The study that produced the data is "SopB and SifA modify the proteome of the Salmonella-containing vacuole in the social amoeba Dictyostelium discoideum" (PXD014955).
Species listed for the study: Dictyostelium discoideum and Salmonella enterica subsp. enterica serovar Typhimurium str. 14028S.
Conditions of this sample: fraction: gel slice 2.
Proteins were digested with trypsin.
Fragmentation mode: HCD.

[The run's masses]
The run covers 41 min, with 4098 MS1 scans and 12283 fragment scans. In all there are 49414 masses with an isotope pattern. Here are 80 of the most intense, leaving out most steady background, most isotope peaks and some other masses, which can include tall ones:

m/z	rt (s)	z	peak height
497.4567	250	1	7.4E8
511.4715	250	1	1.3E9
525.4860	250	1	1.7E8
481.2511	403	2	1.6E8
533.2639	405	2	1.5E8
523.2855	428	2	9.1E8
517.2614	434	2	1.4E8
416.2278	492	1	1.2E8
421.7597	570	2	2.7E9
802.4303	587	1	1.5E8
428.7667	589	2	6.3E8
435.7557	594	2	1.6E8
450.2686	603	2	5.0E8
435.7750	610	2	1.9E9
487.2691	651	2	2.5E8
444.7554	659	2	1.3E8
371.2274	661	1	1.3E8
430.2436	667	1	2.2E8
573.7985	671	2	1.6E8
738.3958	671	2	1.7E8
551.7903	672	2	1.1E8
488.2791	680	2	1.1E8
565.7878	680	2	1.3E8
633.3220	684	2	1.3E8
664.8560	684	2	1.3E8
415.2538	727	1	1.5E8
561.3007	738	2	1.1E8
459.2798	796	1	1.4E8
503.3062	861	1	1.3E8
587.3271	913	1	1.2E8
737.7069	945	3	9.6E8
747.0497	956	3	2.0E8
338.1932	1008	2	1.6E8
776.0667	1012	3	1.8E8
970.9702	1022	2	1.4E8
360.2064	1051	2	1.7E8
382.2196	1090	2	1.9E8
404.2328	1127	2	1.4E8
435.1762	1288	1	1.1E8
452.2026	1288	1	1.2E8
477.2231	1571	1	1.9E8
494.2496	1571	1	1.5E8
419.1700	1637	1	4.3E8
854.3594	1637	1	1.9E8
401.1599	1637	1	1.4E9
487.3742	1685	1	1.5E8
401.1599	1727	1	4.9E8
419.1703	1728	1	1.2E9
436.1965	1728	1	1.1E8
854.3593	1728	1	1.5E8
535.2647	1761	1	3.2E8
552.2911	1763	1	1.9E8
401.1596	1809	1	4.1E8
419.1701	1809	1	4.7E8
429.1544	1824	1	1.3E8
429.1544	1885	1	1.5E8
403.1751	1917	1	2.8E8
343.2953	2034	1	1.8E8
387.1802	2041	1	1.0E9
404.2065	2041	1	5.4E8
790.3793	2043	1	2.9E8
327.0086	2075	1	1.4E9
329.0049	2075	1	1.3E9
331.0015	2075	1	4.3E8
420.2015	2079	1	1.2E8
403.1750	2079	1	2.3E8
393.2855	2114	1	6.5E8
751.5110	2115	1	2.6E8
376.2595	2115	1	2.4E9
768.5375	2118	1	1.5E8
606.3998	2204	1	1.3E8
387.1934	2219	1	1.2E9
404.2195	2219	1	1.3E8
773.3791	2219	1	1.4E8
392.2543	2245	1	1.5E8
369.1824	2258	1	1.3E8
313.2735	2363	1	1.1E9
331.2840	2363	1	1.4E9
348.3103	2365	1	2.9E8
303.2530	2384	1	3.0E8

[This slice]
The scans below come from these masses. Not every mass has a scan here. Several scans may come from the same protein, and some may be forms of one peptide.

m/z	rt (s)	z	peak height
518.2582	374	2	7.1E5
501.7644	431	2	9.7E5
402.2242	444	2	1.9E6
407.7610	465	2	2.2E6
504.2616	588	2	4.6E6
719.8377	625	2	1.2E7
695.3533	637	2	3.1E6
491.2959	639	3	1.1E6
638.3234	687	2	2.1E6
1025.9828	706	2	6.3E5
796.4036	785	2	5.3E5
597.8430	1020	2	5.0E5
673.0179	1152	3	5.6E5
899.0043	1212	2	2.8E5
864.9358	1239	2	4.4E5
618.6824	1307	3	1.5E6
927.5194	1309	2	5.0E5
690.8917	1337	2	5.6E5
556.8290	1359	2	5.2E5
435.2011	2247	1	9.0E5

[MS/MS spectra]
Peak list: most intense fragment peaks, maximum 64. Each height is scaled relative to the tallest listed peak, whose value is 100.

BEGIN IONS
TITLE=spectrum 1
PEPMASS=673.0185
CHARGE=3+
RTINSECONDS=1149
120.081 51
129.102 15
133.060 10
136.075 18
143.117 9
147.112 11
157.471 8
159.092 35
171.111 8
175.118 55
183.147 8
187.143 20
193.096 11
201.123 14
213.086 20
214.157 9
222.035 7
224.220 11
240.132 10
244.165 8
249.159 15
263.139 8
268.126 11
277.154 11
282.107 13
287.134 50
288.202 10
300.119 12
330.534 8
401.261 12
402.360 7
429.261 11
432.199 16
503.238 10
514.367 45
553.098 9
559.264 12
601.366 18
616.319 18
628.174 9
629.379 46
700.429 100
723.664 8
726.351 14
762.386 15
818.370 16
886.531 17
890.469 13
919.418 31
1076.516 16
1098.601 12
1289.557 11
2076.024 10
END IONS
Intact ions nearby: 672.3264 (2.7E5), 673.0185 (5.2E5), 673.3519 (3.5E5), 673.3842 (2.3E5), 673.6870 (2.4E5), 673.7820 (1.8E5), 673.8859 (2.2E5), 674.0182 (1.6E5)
Peaks accounted for:
700.429	y(6)
175.118	y(1)
120.081	imm(F)
514.367	y(4)
919.418	b(8)
213.086	internal PD
616.319	b(5)
886.531	y(8)
432.199	b(3)
818.370	b(7)
201.123	internal IS
282.107	internal PDS-H2O
1098.601	y(10)
300.119	internal PDS
288.202	y(2)
503.238	b(4)
143.117	internal VA-CO
171.111	internal VA
Leading candidate: FFHAISDTPDSVADILIR
Certainty: 99%

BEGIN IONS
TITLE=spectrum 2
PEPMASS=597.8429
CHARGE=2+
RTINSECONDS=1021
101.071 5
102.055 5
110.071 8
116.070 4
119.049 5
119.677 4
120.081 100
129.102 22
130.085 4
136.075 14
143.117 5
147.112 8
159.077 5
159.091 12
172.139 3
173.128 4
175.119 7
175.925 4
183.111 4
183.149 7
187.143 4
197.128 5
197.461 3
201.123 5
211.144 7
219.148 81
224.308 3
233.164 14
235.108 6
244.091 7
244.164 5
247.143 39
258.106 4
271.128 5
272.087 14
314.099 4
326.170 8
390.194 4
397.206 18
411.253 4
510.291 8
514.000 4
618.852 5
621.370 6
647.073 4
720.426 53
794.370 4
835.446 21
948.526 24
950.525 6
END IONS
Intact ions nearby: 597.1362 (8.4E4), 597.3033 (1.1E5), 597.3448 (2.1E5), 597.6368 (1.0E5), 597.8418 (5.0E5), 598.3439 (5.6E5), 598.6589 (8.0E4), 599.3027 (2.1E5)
Peaks accounted for:
120.081	imm(F)
219.148	a(2)
720.426	y(6)
247.143	b(2)
948.526	y(8)
129.102	y(1)-H2O
835.446	y(7)
397.206	y(3)
136.075	imm(Y)
147.112	y(1)
510.291	y(4)
326.170	internal IDP
211.144	internal PI
183.149	internal PI-CO
201.123	internal IS
130.085	y(1)-NH3
173.128	internal IS-CO
183.111	internal IS-H2O
Leading candidate: VFIDPIISYK
Certainty: 99%

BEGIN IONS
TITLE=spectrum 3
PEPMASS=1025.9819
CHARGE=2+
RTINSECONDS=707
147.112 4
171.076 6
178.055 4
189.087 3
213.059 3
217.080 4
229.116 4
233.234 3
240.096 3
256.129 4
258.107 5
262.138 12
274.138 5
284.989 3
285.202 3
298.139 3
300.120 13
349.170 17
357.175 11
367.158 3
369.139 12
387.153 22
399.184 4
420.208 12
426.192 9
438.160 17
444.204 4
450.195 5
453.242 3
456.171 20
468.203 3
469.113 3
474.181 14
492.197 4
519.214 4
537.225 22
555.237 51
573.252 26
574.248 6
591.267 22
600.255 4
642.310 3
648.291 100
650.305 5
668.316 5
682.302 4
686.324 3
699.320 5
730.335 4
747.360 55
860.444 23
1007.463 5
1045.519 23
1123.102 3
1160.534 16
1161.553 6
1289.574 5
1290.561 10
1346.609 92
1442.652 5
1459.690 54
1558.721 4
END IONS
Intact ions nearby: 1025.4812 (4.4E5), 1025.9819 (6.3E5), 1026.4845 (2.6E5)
Peaks accounted for:
648.291	y(7)
1346.609	y(14)
747.360	y(8)
1459.690	b(15)
573.252	b(6)-H2O
860.444	y(9)
1045.519	y(11)
387.153	b(4)-H2O
591.267	b(6)
349.170	y(3)
1160.534	y(12)
474.181	b(5)-H2O
300.120	b(3)-H2O
262.138	y(2)
420.208	y(4)
574.248	y(6)-NH3
1289.574	y(13)
1442.652	b(15)-NH3
274.138	internal SSV
217.080	b(2)
147.112	y(1)
256.129	internal SSV-H2O
730.335	y(8)-NH3
492.197	b(5)
686.324	b(7)-H2O
189.087	a(2)
Leading candidate: ESTSSVIGEDGQIVGGNASDK via the M+1 peak
Certainty: 99%

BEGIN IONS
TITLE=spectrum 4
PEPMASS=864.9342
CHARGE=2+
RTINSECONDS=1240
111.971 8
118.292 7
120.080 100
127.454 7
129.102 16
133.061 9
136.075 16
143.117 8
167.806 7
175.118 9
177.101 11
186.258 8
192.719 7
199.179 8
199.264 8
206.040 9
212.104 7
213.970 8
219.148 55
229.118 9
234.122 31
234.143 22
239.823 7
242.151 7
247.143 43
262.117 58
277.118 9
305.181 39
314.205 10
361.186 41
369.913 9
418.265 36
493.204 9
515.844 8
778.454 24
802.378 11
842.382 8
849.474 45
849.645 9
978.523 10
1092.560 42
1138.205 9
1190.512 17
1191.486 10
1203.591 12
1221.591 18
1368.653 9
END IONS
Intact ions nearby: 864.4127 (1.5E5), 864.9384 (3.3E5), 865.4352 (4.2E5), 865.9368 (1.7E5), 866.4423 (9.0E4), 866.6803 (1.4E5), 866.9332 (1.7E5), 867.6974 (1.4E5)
Peaks accounted for:
120.080	imm(F)
262.117	internal FN
219.148	a(2)
849.474	y(8)
247.143	b(2)
1092.560	y(10)
361.186	b(3)
305.181	y(3)
418.265	y(4)
234.122	internal FN-CO
778.454	y(7)
234.143	y(2)
1221.591	y(11)
129.102	y(1)-H2O
1203.591	y(11)-H2O
978.523	y(9)
1368.653	y(12)
277.118	internal FE
Leading candidate: VFNFENEAFNVLASK
Certainty: 99%

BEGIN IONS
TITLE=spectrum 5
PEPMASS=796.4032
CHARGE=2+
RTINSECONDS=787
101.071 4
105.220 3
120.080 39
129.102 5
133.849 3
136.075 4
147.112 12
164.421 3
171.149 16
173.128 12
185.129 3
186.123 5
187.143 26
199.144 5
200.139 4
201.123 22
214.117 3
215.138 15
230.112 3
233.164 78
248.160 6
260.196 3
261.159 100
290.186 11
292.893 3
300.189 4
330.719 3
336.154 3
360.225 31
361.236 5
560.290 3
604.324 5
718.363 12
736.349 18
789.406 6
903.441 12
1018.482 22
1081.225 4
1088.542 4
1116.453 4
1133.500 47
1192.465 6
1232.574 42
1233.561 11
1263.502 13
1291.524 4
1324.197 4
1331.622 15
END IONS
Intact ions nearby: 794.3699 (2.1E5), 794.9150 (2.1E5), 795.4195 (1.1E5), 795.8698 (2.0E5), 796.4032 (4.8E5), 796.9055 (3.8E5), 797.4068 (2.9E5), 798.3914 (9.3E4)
Peaks accounted for:
261.159	b(2)
233.164	a(2)
1133.500	y(10)
1232.574	y(11)
120.080	imm(F)
360.225	b(3)
187.143	internal IT-CO
1018.482	y(9)
171.149	internal VV-CO
1331.622	y(12)
215.138	internal IT
718.363	y(6)
903.441	y(8)
147.112	y(1)
789.406	y(7)
248.160	y(2)
129.102	y(1)-H2O
199.144	internal VV
361.236	y(3)
604.324	y(5)
1116.453	y(10)-NH3
Leading candidate: FLVVDDNANNEITK
Certainty: 99%

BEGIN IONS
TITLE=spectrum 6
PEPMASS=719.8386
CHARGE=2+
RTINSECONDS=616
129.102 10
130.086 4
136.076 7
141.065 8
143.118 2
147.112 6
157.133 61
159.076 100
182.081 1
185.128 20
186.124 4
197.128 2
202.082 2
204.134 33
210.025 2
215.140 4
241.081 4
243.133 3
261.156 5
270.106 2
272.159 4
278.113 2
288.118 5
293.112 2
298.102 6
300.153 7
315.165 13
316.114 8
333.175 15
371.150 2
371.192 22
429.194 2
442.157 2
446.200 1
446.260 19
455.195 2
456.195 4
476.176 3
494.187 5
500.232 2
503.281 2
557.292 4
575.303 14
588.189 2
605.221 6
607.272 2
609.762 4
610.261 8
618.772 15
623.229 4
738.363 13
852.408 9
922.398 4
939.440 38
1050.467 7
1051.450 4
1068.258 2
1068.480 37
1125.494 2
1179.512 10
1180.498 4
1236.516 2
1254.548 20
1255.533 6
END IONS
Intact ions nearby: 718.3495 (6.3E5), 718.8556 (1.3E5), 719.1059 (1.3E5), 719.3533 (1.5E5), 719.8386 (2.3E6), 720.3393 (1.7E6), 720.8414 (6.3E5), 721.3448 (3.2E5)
Peaks accounted for:
157.133	a(2)
939.440	y(8)
1068.480	y(9)
204.134	y(2)
371.192	b(3)
185.128	b(2)
1254.548	y(10)
446.260	y(4)
333.175	y(3)
618.772	y(10)-H2O++
575.303	y(5)
738.363	y(6)
315.165	y(3)-H2O
129.102	y(1)-H2O
852.408	y(7)
316.114	internal E[Carbamidomethyl]E
136.076	imm(Y)
1050.467	y(9)-H2O
300.153	internal LE[Carbamidomethyl]
298.102	internal E[Carbamidomethyl]E-H2O
147.112	y(1)
288.118	internal E[Carbamidomethyl]E-CO
494.187	internal ESNY
186.124	y(2)-H2O
557.292	y(5)-H2O
1051.450	y(9)-NH3
272.159	internal LE[Carbamidomethyl]-CO
215.140	internal EL-CO
130.086	y(1)-NH3
243.133	internal EL
202.082	internal SN
293.112	internal YE
278.113	internal NY
500.232	b(4)
429.194	internal LE[Carbamidomethyl]E
Leading candidate: ALE[Carbamidomethyl]ESNYELEGK
Certainty: 70%

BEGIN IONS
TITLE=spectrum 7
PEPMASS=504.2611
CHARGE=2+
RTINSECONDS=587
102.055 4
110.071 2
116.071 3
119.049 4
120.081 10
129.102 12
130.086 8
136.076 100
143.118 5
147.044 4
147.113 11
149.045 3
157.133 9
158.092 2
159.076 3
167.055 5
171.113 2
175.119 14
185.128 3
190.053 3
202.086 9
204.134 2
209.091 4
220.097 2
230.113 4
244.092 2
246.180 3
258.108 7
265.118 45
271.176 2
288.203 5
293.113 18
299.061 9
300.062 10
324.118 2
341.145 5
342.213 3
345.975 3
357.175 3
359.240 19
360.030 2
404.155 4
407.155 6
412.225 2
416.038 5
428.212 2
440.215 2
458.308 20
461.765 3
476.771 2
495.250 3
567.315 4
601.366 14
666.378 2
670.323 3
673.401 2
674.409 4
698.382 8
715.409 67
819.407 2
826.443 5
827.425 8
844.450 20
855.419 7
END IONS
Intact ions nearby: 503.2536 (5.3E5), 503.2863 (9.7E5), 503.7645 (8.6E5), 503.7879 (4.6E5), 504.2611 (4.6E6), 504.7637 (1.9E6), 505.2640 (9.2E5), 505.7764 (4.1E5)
Peaks accounted for:
136.076	imm(Y)
715.409	y(6)
265.118	a(2)
844.450	y(7)
458.308	y(4)
359.240	y(3)
293.113	b(2)
175.119	y(1)
601.366	y(5)
157.133	internal AL-CO
827.425	y(7)-NH3
698.382	y(6)-NH3
258.108	internal NE[Methyl]
407.155	b(3)
288.203	y(2)
826.443	y(7)-H2O
143.118	internal VA-CO
230.113	internal NE[Methyl]-CO
102.055	imm(E)
357.175	internal NE[Methyl]V
495.250	precursor-H2O++
185.128	internal AL
342.213	y(3)-NH3
428.212	internal NE[Methyl]VA
244.092	internal EN
171.113	internal VA
271.176	y(2)-NH3
158.092	y(1)-NH3
Leading candidate: YENE[Methyl]VALR
Certainty: 75%
Also possible: YENELALR (confidence 15%)
The evidence is split between these peptides.

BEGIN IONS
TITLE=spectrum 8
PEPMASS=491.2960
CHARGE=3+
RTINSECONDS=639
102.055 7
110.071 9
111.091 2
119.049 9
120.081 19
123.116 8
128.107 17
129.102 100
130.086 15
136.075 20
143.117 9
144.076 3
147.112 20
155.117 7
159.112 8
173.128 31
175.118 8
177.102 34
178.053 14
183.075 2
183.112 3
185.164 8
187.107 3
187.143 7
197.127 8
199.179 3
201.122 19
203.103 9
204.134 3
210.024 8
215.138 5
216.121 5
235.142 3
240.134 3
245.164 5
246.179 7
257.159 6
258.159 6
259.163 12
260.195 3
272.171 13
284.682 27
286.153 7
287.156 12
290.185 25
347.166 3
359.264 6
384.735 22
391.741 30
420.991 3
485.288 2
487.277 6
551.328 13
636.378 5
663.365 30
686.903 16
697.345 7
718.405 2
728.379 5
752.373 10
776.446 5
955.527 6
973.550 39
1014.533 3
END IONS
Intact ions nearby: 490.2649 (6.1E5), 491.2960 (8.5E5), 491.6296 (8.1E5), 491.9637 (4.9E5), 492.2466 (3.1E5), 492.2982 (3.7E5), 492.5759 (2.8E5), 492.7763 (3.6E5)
Peaks accounted for:
129.102	y(1)-H2O
973.550	y(9)
173.128	a(2)
147.112	y(1)
201.122	b(2)
686.903	y(13)++
130.086	y(1)-NH3
551.328	y(10)++
246.179	y(2)
102.055	imm(E)
487.277	y(9)++
359.264	y(3)
636.378	y(12)++
240.134	b(3)-H2O
183.112	b(2)-H2O
485.288	precursor-H2O+++
Leading candidate: VTGIKPTSESILVK
Certainty: 99%

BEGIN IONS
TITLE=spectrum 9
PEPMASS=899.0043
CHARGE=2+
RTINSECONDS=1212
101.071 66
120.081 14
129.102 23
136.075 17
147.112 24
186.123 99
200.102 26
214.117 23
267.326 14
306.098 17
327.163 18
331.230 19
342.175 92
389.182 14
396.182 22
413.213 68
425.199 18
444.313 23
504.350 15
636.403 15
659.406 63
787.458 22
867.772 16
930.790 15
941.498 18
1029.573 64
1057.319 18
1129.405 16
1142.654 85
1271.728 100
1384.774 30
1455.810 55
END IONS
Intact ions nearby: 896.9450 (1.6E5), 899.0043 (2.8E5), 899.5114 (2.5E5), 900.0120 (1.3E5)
Peaks accounted for:
1271.728	y(11)
186.123	a(2)
342.175	b(3)
1142.654	y(10)
413.213	b(4)
101.071	imm(Q)
1029.573	y(9)
659.406	y(6)
1455.810	y(13)
1384.774	y(12)
200.102	internal QA
147.112	y(1)
214.117	b(2)
129.102	y(1)-H2O
444.313	y(4)
396.182	b(4)-NH3
787.458	y(7)
331.230	y(3)
Leading candidate: NVQALEIELQSQLALK
Certainty: 90%

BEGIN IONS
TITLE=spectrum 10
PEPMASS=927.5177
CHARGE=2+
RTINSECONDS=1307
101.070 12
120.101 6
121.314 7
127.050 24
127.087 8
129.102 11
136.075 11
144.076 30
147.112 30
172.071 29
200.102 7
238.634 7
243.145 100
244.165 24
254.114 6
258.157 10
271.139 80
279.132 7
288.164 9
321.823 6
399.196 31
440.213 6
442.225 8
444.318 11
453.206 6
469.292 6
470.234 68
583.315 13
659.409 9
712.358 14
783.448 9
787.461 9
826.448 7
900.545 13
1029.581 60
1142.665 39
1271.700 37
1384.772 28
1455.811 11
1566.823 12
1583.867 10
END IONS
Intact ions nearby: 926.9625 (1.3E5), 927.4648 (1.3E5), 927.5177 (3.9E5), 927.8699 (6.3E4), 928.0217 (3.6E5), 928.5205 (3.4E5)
Compared with scan 9, this peptide measures about 57.03 Da heavier. Shared peaks include that scan's y(1), y(4), y(6), y(7), y(9), y(10), y(11) and y(13). Moved by the same mass: scan 9's b(2) to 271.139, b(3) to 399.196, b(4) to 470.234.
Peaks accounted for:
243.145	a(2)
271.139	b(2)
470.234	b(4)
1029.581	y(9)
1142.665	y(10)
1271.700	y(11)
399.196	b(3)
144.076	a(1)
147.112	y(1)
172.071	b(1)
712.358	b(6)
583.315	b(5)
900.545	y(8)
101.070	imm(Q)
1455.811	y(13)
444.318	y(4)
129.102	y(1)-H2O
1583.867	y(14)
659.409	y(6)
783.448	y(14)-H2O++
787.461	y(7)
442.225	internal QALE
200.102	internal QA
453.206	b(4)-NH3
254.114	b(2)-NH3
Leading candidate: [Carbamidomethyl]-NVQALEIELQSQLALK
Certainty: 85%

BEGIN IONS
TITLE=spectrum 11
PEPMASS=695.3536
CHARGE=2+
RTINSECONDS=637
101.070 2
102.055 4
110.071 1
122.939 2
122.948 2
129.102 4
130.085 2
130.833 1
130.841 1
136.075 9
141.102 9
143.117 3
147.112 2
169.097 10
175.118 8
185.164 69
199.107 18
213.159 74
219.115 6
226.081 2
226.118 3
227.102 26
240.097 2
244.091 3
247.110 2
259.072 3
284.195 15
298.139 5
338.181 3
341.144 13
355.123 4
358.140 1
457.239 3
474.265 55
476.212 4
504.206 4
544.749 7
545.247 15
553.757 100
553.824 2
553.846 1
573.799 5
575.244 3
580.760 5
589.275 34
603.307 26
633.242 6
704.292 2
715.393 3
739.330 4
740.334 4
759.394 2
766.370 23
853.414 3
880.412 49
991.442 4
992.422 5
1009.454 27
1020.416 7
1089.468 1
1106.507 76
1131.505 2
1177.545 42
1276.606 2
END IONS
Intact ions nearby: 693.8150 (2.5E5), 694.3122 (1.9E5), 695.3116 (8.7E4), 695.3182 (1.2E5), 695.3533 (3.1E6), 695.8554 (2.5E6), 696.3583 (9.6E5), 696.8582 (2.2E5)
Peaks accounted for:
553.757	y(9)++
1106.507	y(9)
213.159	b(2)
185.164	a(2)
474.265	y(4)
880.412	y(7)
1177.545	y(10)
589.275	y(10)++
1009.454	y(8)
603.307	y(5)
227.102	internal PE
766.370	y(6)
199.107	internal PT
545.247	y(9)-NH3++
284.195	b(3)
341.144	internal PEN
169.097	internal AP
136.075	imm(Y)
141.102	internal AP-CO
175.118	y(1)
544.749	y(9)-H2O++
580.760	y(10)-NH3++
298.139	internal APE
992.422	y(8)-NH3
504.206	internal PENY
991.442	y(8)-H2O
102.055	imm(E)
457.239	y(4)-NH3
244.091	internal EN
1276.606	y(11)
226.081	internal EN-H2O
Leading candidate: IVAPENYEPTTR
Certainty: 99%

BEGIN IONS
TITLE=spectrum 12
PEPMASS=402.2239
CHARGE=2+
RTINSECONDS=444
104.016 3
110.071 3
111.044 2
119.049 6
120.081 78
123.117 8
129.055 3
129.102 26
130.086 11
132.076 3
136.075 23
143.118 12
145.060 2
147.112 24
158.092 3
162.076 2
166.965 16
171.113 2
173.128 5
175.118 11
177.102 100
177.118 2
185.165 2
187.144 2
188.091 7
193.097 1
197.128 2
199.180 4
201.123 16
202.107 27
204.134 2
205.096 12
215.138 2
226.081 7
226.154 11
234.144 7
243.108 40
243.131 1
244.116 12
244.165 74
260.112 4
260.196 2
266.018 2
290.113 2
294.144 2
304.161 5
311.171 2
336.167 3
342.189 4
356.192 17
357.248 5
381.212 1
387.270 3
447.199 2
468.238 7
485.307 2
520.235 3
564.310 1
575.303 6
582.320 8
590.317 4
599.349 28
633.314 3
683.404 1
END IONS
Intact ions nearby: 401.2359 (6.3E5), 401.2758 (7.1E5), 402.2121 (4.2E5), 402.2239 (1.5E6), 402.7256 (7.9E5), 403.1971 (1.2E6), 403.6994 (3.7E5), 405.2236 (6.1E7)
Peaks accounted for:
177.102	a(2)
120.081	imm(F)
244.165	y(2)
243.108	internal NQ
599.349	y(5)
129.102	y(1)-H2O
147.112	y(1)
356.192	internal NQI
205.096	b(2)
226.154	y(2)-H2O
130.086	y(1)-NH3
582.320	y(5)-NH3
357.248	y(3)
447.199	b(4)
485.307	y(4)
Leading candidate: GFNQIPK
Certainty: 99%

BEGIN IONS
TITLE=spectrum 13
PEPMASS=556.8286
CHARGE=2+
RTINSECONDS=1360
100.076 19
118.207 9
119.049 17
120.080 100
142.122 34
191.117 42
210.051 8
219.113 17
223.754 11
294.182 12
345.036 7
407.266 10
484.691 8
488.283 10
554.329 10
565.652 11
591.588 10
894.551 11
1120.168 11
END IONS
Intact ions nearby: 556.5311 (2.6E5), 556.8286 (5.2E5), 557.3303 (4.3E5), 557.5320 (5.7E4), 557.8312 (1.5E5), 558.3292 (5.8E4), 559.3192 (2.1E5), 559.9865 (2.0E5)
Peaks accounted for:
120.080	imm(F)
191.117	a(2)
219.113	b(2)
294.182	y(2)
894.551	y(7)
554.329	y(4)
407.266	y(3)
Leading candidate: FALNLFLFK
Certainty: 85%

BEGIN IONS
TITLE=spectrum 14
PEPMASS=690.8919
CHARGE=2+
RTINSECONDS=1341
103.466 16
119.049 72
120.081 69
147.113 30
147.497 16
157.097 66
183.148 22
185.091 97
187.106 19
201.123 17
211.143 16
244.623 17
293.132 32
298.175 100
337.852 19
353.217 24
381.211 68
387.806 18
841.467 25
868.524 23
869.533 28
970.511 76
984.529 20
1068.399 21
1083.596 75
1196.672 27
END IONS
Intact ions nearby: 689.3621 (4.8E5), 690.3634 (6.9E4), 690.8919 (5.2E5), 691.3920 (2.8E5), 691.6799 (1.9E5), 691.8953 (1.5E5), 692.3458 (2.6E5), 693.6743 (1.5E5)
Peaks accounted for:
298.175	b(3)
185.091	b(2)
970.511	y(8)
1083.596	y(9)
120.081	imm(F)
381.211	y(3)
157.097	a(2)
147.113	y(1)
1196.672	y(10)
841.467	y(7)
183.148	internal PI-CO
187.106	internal VS
201.123	internal TV
211.143	internal PI
Leading candidate: SPIIELFTVSFK
Certainty: 99%

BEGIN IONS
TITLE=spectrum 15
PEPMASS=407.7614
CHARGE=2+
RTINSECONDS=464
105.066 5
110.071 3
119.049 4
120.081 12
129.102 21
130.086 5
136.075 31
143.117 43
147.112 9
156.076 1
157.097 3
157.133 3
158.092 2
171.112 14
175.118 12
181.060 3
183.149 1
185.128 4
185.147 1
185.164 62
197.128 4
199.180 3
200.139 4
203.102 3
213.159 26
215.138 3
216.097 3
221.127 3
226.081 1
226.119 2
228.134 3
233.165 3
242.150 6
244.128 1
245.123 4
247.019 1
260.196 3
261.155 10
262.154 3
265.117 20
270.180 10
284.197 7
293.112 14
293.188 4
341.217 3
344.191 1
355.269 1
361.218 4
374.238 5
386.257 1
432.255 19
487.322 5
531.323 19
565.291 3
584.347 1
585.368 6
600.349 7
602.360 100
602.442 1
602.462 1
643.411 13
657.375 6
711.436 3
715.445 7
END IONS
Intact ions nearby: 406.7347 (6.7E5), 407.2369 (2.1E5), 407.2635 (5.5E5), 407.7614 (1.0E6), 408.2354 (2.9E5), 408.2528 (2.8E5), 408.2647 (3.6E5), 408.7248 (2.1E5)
Peaks accounted for:
602.360	y(6)
185.164	a(2)
143.117	internal AV-CO
213.159	b(2)
432.255	y(4)
531.323	y(5)
171.112	internal AV
175.118	y(1)
270.180	internal VAV
284.197	b(3)
715.445	y(7)
242.150	internal AVA
245.123	y(2)-NH3
361.218	y(3)
185.128	internal IA
341.217	internal AVAV
157.133	internal IA-CO
262.154	y(2)
158.092	y(1)-NH3
584.347	y(6)-H2O
344.191	y(3)-NH3
Leading candidate: VIAVAVSR
Certainty: 99%

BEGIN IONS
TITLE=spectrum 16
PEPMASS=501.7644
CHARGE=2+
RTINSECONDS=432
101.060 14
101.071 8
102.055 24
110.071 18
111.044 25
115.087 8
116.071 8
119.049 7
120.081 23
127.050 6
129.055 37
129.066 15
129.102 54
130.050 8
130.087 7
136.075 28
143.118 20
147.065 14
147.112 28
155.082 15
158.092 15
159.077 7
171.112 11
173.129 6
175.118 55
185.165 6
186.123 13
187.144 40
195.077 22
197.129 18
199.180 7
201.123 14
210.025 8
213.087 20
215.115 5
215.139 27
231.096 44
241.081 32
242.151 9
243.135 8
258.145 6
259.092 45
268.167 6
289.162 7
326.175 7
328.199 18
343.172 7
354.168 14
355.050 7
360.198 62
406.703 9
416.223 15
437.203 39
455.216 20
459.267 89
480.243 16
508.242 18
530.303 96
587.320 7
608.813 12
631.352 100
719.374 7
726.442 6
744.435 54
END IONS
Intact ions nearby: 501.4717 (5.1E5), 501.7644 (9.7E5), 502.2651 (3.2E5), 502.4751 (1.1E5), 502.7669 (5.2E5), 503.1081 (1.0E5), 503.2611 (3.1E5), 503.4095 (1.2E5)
Peaks accounted for:
631.352	y(6)
530.303	y(5)
459.267	y(4)
360.198	y(3)
175.118	y(1)
744.435	y(7)
259.092	b(2)
231.096	a(2)
187.144	internal LT-CO
241.081	b(2)-H2O
215.139	internal LT
102.055	a(1)
143.118	internal AV-CO
455.216	b(4)-H2O
197.129	internal LT-H2O
158.092	y(1)-NH3
354.168	b(3)-H2O
171.112	internal AV
242.151	internal AVA
243.135	internal EL
289.162	y(2)
343.172	y(3)-NH3
Leading candidate: EELTAVANR
Certainty: 99%

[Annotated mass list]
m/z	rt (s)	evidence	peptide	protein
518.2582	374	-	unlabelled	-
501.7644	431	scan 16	EELTAVANR	DD8-14
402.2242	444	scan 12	GFNQIPK	Calcium-transporting ATPase (Q54PE8)
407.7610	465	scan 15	VIAVAVSR	Calcium-transporting ATPase (Q54PE8)
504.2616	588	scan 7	YENE[Methyl]VALR (uncertain)	KRT10 of Homo sapiens (or a close relative), a contaminant, if the peptide is right
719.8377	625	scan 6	ALE[Carbamidomethyl]ESNYELEGK (uncertain)	KRT10 of Homo sapiens (or a close relative), a contaminant, if the peptide is right
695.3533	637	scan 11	IVAPENYEPTTR	Calcium-transporting ATPase (Q54PE8)
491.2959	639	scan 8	VTGIKPTSESILVK	EGF-like domain-containing protein (Q8T282)
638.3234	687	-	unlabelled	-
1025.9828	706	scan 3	ESTSSVIGEDGQIVGGNASDK via the M+1 peak	Calcium-transporting ATPase (Q54PE8)
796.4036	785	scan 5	FLVVDDNANNEITK	EGF-like domain-containing protein (Q8T282)
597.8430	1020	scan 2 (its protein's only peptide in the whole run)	VFIDPIISYK	gnrA (rests on one peptide)
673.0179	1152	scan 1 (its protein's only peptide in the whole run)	FFHAISDTPDSVADILIR	Uncharacterized protein (Q54CD7) (rests on one peptide)
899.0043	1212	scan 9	NVQALEIELQSQLALK	KRT10 of Homo sapiens (or a close relative), a contaminant
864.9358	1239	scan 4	VFNFENEAFNVLASK	DD8-14
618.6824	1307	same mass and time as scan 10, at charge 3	[Carbamidomethyl]-NVQALEIELQSQLALK	KRT10 of Homo sapiens (or a close relative), a contaminant
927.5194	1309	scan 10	[Carbamidomethyl]-NVQALEIELQSQLALK	KRT10 of Homo sapiens (or a close relative), a contaminant
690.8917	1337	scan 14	SPIIELFTVSFK	EGF-like domain-containing protein (Q8T282)
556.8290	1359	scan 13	FALNLFLFK	Calcium-transporting ATPase (Q54PE8)
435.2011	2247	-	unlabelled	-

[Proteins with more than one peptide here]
- Scans 3, 11, 12, 13 and 15: 5 peptides of Calcium-transporting ATPase (DDB_G0284605, Q54PE8). These scans cover residues 167-178, 368-374, 386-406, 521-528 and 910-918 of its 927 residues.
- Scans 4 and 16: 2 peptides of AAA ATPase domain-containing protein (DD8-14, Q58A41). These scans cover residues 285-299 and 501-509 of its 663 residues.
- Scans 5, 8 and 14: 3 peptides of EGF-like domain-containing protein (DDB_G0272492, Q8T282). These scans cover residues 61-74, 348-359 and 989-1002 of its 1406 residues.